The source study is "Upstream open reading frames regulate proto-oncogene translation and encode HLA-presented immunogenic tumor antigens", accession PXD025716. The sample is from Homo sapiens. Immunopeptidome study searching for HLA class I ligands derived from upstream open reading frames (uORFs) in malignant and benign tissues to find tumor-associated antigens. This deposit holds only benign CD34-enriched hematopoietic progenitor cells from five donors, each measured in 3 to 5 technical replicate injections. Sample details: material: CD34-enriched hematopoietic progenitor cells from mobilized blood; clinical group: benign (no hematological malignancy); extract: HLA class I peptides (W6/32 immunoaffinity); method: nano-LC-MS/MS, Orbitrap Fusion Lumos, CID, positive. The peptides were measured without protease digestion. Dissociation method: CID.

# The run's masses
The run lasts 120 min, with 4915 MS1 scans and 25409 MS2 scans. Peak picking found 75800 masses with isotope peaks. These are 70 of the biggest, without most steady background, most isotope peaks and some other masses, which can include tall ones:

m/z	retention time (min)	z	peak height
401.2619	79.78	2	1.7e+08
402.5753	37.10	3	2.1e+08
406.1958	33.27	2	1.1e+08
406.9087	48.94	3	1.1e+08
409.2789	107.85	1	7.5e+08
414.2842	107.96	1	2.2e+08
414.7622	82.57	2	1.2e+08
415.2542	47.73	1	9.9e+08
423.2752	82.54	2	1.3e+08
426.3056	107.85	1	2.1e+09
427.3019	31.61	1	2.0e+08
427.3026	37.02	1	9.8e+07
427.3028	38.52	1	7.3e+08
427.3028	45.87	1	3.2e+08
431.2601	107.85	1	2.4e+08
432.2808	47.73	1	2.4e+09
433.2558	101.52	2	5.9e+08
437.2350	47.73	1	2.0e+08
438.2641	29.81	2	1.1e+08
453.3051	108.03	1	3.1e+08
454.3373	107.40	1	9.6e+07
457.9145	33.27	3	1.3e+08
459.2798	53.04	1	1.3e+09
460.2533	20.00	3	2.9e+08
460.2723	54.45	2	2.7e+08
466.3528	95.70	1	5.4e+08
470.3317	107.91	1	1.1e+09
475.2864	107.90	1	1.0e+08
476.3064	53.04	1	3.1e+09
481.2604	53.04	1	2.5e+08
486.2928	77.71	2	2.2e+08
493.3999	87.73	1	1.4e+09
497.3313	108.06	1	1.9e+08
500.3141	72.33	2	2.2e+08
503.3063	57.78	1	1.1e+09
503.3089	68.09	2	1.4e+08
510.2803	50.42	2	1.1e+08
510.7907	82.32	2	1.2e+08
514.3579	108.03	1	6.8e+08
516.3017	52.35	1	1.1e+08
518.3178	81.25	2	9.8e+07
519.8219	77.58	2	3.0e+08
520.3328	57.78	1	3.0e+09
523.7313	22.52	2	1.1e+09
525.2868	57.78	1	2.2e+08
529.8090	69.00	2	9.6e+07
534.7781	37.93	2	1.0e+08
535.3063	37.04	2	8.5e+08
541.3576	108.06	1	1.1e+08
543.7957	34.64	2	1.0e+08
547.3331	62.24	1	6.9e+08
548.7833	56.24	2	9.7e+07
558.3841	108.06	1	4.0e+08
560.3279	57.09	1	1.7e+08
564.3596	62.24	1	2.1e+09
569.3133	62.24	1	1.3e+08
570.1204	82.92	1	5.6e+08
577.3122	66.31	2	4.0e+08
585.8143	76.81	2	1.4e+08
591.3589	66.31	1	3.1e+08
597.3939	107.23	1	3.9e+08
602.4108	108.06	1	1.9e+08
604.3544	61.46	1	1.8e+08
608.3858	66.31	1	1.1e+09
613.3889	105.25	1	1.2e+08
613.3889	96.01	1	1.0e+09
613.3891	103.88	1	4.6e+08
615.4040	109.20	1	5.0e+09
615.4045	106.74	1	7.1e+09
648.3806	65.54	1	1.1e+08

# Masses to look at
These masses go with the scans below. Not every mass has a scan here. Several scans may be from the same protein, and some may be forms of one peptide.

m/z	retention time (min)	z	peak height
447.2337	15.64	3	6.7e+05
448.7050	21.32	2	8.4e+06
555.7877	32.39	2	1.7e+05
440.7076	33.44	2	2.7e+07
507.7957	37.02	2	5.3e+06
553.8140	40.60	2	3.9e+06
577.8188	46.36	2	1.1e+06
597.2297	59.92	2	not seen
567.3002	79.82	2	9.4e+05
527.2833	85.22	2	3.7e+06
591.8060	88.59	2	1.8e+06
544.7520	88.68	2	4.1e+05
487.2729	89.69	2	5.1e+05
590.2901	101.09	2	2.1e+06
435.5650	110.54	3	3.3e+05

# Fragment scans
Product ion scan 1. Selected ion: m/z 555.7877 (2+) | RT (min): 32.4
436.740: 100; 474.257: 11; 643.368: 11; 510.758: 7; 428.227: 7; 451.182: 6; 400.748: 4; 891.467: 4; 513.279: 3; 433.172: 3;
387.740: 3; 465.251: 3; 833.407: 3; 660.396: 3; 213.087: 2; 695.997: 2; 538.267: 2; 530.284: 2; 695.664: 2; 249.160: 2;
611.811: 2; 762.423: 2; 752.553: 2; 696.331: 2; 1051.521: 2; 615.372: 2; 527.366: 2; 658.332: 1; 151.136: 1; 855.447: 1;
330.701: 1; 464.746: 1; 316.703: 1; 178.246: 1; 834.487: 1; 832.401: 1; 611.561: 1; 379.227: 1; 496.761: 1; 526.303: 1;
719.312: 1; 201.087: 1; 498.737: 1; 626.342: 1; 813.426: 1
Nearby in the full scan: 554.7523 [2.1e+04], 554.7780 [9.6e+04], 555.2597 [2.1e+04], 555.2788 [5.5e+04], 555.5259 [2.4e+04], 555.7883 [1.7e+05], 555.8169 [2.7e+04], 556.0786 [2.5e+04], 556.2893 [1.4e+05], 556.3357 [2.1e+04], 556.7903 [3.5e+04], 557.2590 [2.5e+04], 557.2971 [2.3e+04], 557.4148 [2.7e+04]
Assigned peaks:
y4: 451.18
b5: 660.40
b5(2+): 330.70
b6(2+) +P: 379.23
b7(2+) +D: 436.74
b8(2+) +G: 465.25
y4-H2O: 433.17
b4-NH3: 530.28
b5-NH3: 643.37
b7-NH3: 855.45
b7-NH3(2+): 428.23
internal PD: 213.09
Putative peptide: RRAYLPDGY, 99%

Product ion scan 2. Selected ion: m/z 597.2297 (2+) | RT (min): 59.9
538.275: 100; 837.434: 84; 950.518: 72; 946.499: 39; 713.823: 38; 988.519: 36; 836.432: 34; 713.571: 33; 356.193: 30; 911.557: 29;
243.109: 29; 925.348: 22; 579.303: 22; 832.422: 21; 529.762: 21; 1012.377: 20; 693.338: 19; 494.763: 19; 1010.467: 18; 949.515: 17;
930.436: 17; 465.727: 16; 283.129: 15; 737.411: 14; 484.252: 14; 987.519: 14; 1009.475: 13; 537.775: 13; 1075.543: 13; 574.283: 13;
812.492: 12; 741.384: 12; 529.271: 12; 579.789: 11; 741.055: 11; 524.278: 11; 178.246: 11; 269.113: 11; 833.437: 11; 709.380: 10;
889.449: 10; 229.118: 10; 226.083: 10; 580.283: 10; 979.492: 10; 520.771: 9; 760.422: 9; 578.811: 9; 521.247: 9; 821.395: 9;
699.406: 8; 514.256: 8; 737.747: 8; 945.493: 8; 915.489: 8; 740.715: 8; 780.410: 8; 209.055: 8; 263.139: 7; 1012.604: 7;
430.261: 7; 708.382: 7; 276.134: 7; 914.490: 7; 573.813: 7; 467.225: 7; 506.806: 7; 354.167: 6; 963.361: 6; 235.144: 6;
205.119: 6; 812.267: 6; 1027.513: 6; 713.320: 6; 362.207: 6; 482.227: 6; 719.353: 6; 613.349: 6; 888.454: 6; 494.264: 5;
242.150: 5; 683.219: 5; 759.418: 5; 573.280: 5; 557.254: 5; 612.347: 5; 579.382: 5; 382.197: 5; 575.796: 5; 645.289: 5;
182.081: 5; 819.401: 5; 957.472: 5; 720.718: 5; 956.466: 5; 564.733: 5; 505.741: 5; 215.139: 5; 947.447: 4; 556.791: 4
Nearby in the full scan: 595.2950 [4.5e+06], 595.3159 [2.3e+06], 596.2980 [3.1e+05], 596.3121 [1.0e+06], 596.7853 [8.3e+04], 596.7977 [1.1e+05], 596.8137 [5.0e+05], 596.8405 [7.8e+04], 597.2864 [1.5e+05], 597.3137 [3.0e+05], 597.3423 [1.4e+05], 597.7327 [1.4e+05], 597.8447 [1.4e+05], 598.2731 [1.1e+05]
Assigned peaks:
y1 +Y: 182.08
y2 +S: 269.11
y3 +I: 382.20
y6 +CVE: 713.32
b6: 683.22
b7 +E: 812.27
b8 +I: 925.35
b9 +S: 1012.38
Putative peptide: CTEM[+15.9949]CVEISY, 90%
Another precursor seems to contribute: NQIGAKFWEV, 2+, precursor 596.31. Ions: b2 243.11, b3 356.19, b5 484.25, b6 612.35, b7 759.42, y7 836.43, b8 945.49, y8 949.52

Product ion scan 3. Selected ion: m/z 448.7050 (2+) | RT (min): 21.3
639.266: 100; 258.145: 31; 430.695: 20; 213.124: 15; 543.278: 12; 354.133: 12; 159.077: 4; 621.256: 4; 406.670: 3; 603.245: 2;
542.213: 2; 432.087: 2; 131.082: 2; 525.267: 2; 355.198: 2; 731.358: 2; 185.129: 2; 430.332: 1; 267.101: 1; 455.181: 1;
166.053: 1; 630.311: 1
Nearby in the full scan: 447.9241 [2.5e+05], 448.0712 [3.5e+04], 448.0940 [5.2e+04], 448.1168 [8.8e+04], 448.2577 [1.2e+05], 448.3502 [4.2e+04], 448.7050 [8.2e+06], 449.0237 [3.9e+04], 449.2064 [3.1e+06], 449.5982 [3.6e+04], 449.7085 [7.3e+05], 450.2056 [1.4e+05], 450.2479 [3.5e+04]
Assigned peaks:
y1 +M[+15.9949]: 166.05
y2 +T: 267.10
y3 +S: 354.13
y4 +T: 455.18
y5 +S: 542.21
y6 +P: 639.27
b2 +SA: 159.08
b3 +V: 258.15
b4 +P: 355.20
b6 +ST: 543.28
b7 +S: 630.31
b8 +T: 731.36
y6-H2O: 621.26
b6-H2O: 525.27
a2: 131.08
Putative peptide: SAVPSTSTM[+15.9949], 99%

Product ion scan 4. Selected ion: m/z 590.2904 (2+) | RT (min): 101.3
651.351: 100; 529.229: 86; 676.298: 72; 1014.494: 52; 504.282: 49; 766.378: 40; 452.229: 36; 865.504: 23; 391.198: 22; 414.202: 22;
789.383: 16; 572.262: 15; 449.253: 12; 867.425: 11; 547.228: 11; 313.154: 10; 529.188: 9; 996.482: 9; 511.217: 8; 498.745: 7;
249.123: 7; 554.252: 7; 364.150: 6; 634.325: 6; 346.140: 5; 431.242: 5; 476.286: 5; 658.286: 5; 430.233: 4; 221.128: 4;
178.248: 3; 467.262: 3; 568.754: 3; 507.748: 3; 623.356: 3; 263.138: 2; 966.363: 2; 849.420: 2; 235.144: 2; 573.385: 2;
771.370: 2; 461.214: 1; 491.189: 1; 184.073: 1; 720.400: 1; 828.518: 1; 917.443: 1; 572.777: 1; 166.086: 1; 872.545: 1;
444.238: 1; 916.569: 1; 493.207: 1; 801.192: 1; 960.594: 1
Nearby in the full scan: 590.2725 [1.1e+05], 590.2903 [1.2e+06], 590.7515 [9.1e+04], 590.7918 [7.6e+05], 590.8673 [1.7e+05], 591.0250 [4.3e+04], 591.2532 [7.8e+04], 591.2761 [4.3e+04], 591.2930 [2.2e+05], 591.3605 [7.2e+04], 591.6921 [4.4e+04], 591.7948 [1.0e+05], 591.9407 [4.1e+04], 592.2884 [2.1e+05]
Assigned peaks:
y1 +F: 166.09
y2 +F: 313.15
y3 +T: 414.20
y4 +D: 529.23
y5 +F: 676.30
y6 +I: 789.38
y7 +Q: 917.44
b2 +VY: 263.14
b3 +Q: 391.20
b4 +I: 504.28
b5 +F: 651.35
b6 +D: 766.38
b7 +T: 867.43
b8 +F: 1014.49
y4-H2O: 511.22
y5-H2O: 658.29
y6-H2O: 771.37
b5-NH3: 634.33
b7-H2O: 849.42
b8-H2O: 996.48
a2: 235.14
a4: 476.29
a5: 623.36
internal TF-CO: 221.13
internal TF: 249.12
internal FDT-H2O: 346.14
internal FDT: 364.15
Putative peptide: VYQIFDTFF, 99%

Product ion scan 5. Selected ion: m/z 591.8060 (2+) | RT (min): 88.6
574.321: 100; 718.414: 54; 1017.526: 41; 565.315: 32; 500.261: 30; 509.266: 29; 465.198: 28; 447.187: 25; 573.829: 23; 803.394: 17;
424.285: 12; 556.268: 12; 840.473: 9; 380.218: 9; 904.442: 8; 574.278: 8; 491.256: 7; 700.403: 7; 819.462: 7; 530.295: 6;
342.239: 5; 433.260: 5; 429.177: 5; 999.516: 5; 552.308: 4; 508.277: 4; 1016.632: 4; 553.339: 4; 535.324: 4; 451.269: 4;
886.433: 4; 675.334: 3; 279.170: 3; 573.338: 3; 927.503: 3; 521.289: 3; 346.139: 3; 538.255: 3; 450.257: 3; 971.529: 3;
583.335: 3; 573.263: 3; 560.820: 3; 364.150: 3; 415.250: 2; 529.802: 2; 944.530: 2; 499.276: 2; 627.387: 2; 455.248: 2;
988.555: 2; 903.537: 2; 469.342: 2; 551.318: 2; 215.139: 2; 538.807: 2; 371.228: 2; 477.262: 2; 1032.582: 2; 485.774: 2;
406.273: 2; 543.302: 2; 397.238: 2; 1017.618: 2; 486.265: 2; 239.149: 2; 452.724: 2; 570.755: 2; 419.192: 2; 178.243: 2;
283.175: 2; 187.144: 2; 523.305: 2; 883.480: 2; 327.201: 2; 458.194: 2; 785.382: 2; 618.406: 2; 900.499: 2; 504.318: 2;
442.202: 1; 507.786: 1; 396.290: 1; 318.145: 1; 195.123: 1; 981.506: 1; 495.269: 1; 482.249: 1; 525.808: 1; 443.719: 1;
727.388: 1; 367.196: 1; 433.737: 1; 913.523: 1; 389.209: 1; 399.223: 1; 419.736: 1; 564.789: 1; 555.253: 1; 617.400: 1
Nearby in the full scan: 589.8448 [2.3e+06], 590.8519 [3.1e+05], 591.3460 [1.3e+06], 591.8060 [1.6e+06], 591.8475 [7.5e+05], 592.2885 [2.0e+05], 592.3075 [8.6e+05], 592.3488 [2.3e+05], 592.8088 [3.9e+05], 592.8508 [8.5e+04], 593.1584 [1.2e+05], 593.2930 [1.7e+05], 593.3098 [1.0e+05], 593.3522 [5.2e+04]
Assigned peaks:
y2 +LF: 279.17
y3 +T: 380.22
y4 +Q: 508.28
y6 +PL: 718.41
y7 +T: 819.46
b3 +EYA: 364.15
b4 +T: 465.20
b6 +PL: 675.33
b7 +Q: 803.39
b8 +T: 904.44
b9 +L: 1017.53
y6-H2O: 700.40
b3-H2O: 346.14
b4-H2O: 447.19
b7-H2O: 785.38
b8-H2O: 886.43
b9-H2O: 999.52
Putative peptide: EYATPLQTLF, 99%

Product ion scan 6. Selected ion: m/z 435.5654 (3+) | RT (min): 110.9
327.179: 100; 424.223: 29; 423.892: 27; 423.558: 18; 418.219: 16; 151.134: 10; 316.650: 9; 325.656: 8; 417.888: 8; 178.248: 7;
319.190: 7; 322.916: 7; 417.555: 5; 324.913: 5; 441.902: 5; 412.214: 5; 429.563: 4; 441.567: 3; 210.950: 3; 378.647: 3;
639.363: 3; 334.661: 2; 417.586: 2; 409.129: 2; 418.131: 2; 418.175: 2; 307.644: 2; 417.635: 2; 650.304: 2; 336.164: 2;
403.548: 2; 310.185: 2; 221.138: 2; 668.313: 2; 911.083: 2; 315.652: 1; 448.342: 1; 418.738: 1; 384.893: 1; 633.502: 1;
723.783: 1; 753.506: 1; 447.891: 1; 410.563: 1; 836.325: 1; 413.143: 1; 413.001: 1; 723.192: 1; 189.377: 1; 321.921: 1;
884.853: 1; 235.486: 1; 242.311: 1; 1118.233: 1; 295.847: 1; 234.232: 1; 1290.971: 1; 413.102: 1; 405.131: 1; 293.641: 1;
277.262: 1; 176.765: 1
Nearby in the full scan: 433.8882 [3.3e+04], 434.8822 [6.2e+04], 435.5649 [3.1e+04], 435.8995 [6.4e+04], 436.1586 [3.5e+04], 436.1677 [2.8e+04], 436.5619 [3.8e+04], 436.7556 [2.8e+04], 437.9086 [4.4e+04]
Assigned peaks: no assignments
Putative peptide: unassigned

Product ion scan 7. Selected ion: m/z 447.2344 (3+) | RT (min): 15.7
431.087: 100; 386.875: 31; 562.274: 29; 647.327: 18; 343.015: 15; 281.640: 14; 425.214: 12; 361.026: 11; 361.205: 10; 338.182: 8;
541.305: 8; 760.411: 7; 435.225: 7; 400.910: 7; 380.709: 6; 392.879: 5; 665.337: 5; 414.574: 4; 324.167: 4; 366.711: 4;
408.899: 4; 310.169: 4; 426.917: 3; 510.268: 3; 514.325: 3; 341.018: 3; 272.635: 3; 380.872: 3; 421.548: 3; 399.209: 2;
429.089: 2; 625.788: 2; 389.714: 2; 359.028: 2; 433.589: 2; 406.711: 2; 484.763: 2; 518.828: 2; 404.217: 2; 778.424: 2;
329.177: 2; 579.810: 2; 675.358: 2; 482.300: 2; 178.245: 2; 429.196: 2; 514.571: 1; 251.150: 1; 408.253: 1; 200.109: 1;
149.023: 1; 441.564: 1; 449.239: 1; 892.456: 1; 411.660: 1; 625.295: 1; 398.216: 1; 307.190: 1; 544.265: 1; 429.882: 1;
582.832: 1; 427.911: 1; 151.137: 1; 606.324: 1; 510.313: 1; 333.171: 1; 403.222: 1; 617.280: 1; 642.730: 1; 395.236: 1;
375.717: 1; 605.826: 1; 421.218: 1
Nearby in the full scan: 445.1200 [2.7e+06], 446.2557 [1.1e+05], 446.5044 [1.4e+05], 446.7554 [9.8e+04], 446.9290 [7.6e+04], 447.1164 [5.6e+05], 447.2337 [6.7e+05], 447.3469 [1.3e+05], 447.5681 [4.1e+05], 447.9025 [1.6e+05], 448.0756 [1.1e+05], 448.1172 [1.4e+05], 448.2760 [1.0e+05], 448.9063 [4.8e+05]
Assigned peaks:
y2 +RY: 338.18
y3 +S: 425.21
y4 +H: 562.27
y4(2+): 281.64
y5 +I: 675.36
y6(2+) +H: 406.71
y7(2+) +R: 484.76
y8(2+) +L: 541.31
y8(3+): 361.21
y9(2+) +E: 605.83
y9(3+): 404.22
b5: 665.34
b5(2+): 333.17
b6 +I: 778.42
b6(2+): 389.71
b9(2+) +HSR: 579.81
y4-H2O: 544.27
y4-H2O(2+): 272.64
y5-H2O(2+): 329.18
b4-H2O: 510.27
b5-H2O: 647.33
b5-H2O(2+): 324.17
b6-H2O: 760.41
b6-H2O(2+): 380.71
b7-H2O(2+): 449.24
y9(2+) iso1: 606.32
Putative peptide: EELRHIHSRY, 99%

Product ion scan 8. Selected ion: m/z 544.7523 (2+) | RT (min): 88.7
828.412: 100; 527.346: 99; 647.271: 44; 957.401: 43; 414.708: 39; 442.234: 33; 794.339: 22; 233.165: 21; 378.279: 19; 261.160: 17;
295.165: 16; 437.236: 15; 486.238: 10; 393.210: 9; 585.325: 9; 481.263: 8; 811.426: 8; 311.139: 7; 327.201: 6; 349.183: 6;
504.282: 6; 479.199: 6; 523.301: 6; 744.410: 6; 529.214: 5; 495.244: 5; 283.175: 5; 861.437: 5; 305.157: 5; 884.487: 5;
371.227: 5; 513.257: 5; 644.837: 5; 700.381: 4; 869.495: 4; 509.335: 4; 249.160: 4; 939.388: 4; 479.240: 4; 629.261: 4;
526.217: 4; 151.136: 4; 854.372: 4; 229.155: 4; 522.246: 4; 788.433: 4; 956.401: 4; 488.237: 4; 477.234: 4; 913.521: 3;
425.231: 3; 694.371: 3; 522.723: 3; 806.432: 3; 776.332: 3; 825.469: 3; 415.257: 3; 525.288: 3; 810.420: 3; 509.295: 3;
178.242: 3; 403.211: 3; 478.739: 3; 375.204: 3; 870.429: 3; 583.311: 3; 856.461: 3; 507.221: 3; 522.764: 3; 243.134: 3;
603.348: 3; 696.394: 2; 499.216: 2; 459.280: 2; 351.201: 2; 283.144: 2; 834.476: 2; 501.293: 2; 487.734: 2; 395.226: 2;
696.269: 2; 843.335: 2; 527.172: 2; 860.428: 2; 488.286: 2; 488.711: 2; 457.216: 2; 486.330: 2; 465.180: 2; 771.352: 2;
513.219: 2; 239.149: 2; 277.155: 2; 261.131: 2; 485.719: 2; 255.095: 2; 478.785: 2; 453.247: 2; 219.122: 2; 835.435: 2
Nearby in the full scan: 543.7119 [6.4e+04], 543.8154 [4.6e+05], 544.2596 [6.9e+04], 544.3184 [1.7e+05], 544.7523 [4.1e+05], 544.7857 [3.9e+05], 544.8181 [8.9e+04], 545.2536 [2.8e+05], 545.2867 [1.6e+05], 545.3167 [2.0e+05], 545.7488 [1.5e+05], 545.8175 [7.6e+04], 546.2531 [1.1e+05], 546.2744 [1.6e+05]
Assigned peaks:
y2 +YI: 295.17
y3 +F: 442.23
y6 +DDV: 771.35
y7 +V: 870.43
b6: 647.27
b7 +F: 794.34
b8 +Y: 957.40
y2-H2O: 277.16
b6-H2O: 629.26
b7-H2O: 776.33
b8-H2O: 939.39
Putative peptide: SMVDDVFYI, 99%

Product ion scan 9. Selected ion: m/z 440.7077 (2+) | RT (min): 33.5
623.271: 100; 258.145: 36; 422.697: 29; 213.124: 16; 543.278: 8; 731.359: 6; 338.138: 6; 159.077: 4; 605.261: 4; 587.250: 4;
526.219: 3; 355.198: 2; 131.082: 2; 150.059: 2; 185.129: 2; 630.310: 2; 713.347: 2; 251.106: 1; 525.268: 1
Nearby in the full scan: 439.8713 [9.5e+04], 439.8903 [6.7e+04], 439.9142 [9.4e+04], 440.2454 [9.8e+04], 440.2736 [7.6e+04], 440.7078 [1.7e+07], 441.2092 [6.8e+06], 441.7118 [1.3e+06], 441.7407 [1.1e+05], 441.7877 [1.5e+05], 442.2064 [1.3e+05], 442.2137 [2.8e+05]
Against scan 3, the neutral mass is about 15.99 Da lighter. The peaks in common include scan 3's b2, b3, b4, b6, b7 and b8. Moved by the same mass: scan 3's y1 to 150.06, y2 to 251.11, y3 to 338.14, y5 to 526.22, y6 to 623.27.
Assigned peaks:
y1 +M: 150.06
y2 +T: 251.11
y3 +S: 338.14
y5 +ST: 526.22
y6 +P: 623.27
b2 +SA: 159.08
b3 +V: 258.15
b4 +P: 355.20
b6 +ST: 543.28
b7 +S: 630.31
b8 +T: 731.36
y6-H2O: 605.26
b6-H2O: 525.27
b8-H2O: 713.35
a2: 131.08
Putative peptide: SAVPSTSTM, 99%

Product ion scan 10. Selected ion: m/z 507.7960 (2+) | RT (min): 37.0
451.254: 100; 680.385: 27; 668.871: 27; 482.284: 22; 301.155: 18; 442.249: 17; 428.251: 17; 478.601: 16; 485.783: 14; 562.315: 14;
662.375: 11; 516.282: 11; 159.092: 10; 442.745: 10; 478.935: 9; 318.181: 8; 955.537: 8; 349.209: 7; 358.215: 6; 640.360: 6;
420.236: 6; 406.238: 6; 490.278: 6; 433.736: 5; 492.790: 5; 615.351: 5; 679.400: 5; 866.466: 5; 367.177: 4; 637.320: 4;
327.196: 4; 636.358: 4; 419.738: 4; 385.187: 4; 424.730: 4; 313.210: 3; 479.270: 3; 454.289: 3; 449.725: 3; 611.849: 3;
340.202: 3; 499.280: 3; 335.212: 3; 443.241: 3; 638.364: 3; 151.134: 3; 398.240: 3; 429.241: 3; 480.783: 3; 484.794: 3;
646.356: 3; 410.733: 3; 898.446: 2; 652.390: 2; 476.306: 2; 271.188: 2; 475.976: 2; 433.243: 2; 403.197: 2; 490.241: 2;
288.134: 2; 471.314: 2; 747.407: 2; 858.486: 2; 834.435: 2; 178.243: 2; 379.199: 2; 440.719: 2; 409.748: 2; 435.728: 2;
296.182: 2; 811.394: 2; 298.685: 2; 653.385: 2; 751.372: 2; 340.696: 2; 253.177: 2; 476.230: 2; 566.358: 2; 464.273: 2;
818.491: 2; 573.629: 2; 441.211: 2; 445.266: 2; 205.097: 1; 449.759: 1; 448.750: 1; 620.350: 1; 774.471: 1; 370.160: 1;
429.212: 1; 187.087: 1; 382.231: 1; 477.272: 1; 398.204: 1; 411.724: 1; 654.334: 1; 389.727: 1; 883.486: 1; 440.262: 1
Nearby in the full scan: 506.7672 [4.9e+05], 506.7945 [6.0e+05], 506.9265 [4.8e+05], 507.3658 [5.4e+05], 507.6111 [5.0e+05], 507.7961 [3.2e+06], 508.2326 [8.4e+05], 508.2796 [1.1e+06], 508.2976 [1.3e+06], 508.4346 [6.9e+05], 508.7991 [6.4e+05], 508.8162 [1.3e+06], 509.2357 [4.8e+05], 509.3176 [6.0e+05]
Assigned peaks:
y2 +WL: 318.18
y4 +PT: 516.28
y5 +V: 615.35
y7 +RS: 858.49
b2 +RR: 313.21
b5(2+) +SVP: 298.69
b6(2+) +T: 349.21
b7 +W: 883.49
b7(2+): 442.25
b2-NH3: 296.18
b3-H2O: 382.23
b4-NH3: 482.28
b6-H2O: 679.40
b6-NH3: 680.39
b6-H2O(2+): 340.20
b6-NH3(2+): 340.70
b7-NH3: 866.47
b7-H2O(2+): 433.24
b7-NH3(2+): 433.74
prec-NH3(2+): 499.28
internal PTW-H2O: 367.18
internal PTW: 385.19
internal RSVP: 440.26
imm. W: 159.09
Putative peptide: RRSVPTWL, 99%

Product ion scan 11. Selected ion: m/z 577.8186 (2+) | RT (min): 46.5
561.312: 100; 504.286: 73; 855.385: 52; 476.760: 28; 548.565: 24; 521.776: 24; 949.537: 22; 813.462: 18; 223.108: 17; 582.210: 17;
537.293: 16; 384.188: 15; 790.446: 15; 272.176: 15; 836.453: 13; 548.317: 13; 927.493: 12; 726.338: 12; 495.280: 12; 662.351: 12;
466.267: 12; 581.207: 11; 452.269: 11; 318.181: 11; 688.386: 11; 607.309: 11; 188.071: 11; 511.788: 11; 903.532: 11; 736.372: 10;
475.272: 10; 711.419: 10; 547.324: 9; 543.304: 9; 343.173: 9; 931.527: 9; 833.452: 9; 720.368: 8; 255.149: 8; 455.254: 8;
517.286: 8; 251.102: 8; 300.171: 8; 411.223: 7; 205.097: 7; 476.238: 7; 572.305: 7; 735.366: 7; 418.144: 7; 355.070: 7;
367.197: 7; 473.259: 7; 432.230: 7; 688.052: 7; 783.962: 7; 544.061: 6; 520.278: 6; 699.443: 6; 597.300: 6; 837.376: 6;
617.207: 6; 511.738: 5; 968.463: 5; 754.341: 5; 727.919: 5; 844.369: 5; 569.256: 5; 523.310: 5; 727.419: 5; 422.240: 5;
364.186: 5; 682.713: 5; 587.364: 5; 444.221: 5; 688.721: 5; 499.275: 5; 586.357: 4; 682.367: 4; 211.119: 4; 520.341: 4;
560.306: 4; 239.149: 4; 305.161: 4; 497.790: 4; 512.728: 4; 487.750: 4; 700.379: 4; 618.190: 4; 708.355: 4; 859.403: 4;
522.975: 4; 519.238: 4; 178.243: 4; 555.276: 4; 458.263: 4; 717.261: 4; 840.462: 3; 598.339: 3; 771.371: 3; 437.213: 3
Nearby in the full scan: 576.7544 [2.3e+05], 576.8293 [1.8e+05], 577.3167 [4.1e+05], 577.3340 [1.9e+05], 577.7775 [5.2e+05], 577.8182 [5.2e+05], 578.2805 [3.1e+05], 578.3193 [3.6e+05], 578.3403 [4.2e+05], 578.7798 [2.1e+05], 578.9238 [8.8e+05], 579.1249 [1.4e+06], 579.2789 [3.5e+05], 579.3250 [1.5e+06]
Assigned peaks:
y4: 598.34
y5 +L: 711.42
y6 +E: 840.46
y7 +S: 927.49
b4: 444.22
b6 +LY: 720.37
b7 +L: 833.45
b8(2+) +R: 495.28
y2-NH3: 305.16
b2-NH3: 211.12
Putative peptide: ARSELYLRF, 90%
Another precursor seems to contribute: WLEENVHEV, 2+, precursor 577.78. Ions: b2 300.17, y3 384.19, y5 597.30, y6 726.34, b6 771.37, y7 855.39, y8 968.46

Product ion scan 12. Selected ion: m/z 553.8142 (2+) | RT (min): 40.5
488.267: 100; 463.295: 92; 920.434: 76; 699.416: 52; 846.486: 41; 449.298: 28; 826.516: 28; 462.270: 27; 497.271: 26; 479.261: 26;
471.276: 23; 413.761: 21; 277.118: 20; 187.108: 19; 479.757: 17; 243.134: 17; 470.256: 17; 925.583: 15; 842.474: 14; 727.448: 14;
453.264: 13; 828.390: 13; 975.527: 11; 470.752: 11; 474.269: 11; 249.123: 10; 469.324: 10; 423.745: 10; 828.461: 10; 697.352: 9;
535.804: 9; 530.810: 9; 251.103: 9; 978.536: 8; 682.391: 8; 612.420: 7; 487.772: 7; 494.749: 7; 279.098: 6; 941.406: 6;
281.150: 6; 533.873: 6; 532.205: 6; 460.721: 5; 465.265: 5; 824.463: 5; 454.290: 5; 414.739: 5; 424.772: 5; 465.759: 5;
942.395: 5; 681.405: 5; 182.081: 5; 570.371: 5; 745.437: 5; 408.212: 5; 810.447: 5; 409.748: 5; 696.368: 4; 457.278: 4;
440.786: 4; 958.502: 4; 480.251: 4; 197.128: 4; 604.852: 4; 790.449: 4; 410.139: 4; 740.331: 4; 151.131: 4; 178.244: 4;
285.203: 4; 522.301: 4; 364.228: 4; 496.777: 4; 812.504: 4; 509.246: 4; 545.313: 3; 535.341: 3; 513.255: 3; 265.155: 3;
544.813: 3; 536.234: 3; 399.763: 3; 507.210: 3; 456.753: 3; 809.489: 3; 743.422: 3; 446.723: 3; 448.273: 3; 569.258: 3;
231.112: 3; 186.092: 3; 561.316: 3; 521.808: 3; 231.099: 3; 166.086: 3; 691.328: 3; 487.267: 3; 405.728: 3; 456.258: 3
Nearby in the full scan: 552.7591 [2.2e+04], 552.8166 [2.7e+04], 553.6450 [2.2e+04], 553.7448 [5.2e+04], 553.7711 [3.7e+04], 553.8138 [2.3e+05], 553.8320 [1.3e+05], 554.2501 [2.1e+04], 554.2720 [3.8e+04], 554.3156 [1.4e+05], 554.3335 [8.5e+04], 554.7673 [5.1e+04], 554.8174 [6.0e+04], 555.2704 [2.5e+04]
Assigned peaks:
y3 +FEL: 408.21
b2 +KR: 285.20
b4 +LA: 469.32
b5 +T: 570.37
b6 +E: 699.42
b7 +F: 846.49
b7(2+): 423.75
b8 +E: 975.53
b8(2+): 488.27
y2-H2O: 243.13
y6-H2O: 691.33
b6-H2O: 681.41
b6-NH3: 682.39
b7-H2O(2+): 414.74
b8-NH3: 958.50
b8-H2O(2+): 479.26
b8-NH3(2+): 479.76
prec-H2O(2+): 544.81
internal TEFE: 507.21
prec-H2O(2+) iso1: 545.31
Putative peptide: KRLATEFEL, 99%
Another precursor seems to contribute: DYMKTTSNF, 2+, precursor 553.74. Ions: y1 166.09, b2 279.10, b3 410.14, y5 569.26, y6 697.35, b6 740.33, y7 828.39, b8 941.41

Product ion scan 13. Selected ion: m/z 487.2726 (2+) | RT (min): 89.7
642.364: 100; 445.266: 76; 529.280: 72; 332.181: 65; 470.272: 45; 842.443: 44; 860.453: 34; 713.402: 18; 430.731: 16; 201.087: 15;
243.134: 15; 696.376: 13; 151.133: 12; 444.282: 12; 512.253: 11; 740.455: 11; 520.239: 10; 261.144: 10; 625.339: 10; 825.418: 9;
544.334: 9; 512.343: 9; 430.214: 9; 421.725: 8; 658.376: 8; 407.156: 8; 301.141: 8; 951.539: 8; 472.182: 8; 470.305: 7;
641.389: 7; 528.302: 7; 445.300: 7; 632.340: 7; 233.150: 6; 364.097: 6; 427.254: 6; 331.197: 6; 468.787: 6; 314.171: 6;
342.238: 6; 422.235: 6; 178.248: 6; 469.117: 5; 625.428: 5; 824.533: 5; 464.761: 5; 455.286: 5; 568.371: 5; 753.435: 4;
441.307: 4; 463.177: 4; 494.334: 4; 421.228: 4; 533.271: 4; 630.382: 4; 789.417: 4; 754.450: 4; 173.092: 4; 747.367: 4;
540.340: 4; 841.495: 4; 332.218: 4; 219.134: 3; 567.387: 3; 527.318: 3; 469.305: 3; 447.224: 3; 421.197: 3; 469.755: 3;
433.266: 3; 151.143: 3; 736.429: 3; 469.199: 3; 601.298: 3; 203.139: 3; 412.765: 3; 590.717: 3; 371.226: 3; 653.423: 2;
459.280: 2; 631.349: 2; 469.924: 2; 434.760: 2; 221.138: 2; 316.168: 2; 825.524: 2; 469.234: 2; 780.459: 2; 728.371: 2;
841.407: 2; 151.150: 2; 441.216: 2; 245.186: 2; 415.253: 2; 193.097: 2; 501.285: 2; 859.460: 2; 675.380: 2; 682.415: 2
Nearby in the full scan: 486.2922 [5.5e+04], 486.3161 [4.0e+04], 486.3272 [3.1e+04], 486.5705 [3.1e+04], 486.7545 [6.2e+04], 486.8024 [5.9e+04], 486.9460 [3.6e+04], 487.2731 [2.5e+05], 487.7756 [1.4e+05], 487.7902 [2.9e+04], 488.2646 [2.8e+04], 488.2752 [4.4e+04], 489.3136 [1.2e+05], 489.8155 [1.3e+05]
Assigned peaks:
y2 +EL: 261.14
y3 +A: 332.18
y4 +L: 445.27
y5 +V: 544.33
y6 +N: 658.38
y7 +M: 789.42
b3 +AIM: 316.17
b4 +N: 430.21
b5 +V: 529.28
b6 +L: 642.36
b7 +A: 713.40
b8 +E: 842.44
y2-H2O: 243.13
y3-H2O: 314.17
y4-H2O: 427.25
b5-NH3: 512.25
b6-NH3: 625.34
b7-NH3: 696.38
b8-NH3: 825.42
a5: 501.29
internal AE-CO: 173.09
internal AE: 201.09
Putative peptide: AIMNVLAEL, 99%

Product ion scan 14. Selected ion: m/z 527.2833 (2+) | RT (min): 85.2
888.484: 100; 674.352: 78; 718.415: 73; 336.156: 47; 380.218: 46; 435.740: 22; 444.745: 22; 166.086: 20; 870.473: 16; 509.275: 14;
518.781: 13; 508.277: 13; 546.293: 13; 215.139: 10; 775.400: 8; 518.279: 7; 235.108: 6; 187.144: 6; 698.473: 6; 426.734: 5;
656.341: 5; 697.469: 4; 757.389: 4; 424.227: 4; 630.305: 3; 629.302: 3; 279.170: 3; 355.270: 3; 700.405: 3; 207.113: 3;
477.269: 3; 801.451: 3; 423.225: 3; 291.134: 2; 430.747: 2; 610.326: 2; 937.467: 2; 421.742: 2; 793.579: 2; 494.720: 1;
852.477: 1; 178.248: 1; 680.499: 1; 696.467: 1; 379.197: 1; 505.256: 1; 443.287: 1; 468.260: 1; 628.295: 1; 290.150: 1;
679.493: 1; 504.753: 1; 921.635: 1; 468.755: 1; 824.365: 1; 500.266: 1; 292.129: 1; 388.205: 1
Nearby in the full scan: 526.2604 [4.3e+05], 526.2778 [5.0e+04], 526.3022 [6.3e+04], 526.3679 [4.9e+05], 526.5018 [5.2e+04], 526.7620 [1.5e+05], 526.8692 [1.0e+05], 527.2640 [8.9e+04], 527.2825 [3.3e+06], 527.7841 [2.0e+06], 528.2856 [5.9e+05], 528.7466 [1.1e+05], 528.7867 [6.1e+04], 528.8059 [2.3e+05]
Relative to scan 5, the neutral mass is about 129.05 Da lighter. The peaks in common include that scan's y2, y3, y4 and y6. Shifted by that mass: that scan's b3 to 235.11 (b2 here), b4 to 336.16 (b3 here), b6 to 546.29 (b5 here), b7 to 674.35 (b6 here), b8 to 775.40 (b7 here).
Assigned peaks:
y1 +F: 166.09
y2 +L: 279.17
y3 +T: 380.22
y4 +Q: 508.28
y6 +PL: 718.42
b2 +YA: 235.11
b3 +T: 336.16
b5 +PL: 546.29
b6 +Q: 674.35
b7 +T: 775.40
b8 +L: 888.48
y6-H2O: 700.41
y7-H2O: 801.45
b6-H2O: 656.34
b7-H2O: 757.39
b8-H2O: 870.47
a2: 207.11
prec-H2O(2+): 518.28
internal TL-CO: 187.14
internal TL: 215.14
Putative peptide: YATPLQTLF, 99%

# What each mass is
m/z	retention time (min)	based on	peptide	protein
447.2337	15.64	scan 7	EELRHIHSRY	STING1
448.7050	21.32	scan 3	SAVPSTSTM[+15.9949]	STING1
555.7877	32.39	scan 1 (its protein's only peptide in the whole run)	RRAYLPDGY	CGGBP1 (rests on one peptide)
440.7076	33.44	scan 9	SAVPSTSTM	STING1
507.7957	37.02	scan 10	RRSVPTWL	RPS13
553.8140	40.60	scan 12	KRLATEFEL	CNOT1
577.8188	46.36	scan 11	ARSELYLRF	COG4
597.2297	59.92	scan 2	CTEM[+15.9949]CVEISY	CNOT1
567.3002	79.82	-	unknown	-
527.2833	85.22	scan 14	YATPLQTLF	STING1
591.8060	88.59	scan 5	EYATPLQTLF	STING1
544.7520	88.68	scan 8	SMVDDVFYI	COG4
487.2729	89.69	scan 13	AIMNVLAEL	CNOT1
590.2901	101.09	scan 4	VYQIFDTFF	DNMT1
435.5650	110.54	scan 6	unknown	-

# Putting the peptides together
- Scans 2, 12 and 13: 3 peptides of CCR4-NOT transcription complex subunit 1 (CNOT1, A5YKK6). These scans cover residues 1261-1269, 1521-1529 and 1902-1911 of its 2376 residues.
- Scans 3, 5, 7, 9 and 14: 4 peptides of Stimulator of interferon genes protein (STING1, Q86WV6). These scans cover residues 68-77, 260-269 and 349-357 of its 379 residues.
- Scans 8 and 11: 2 peptides of Conserved oligomeric Golgi complex subunit 4 (COG4, Q9H9E3). These scans cover residues 364-372 and 449-457 of its 785 residues.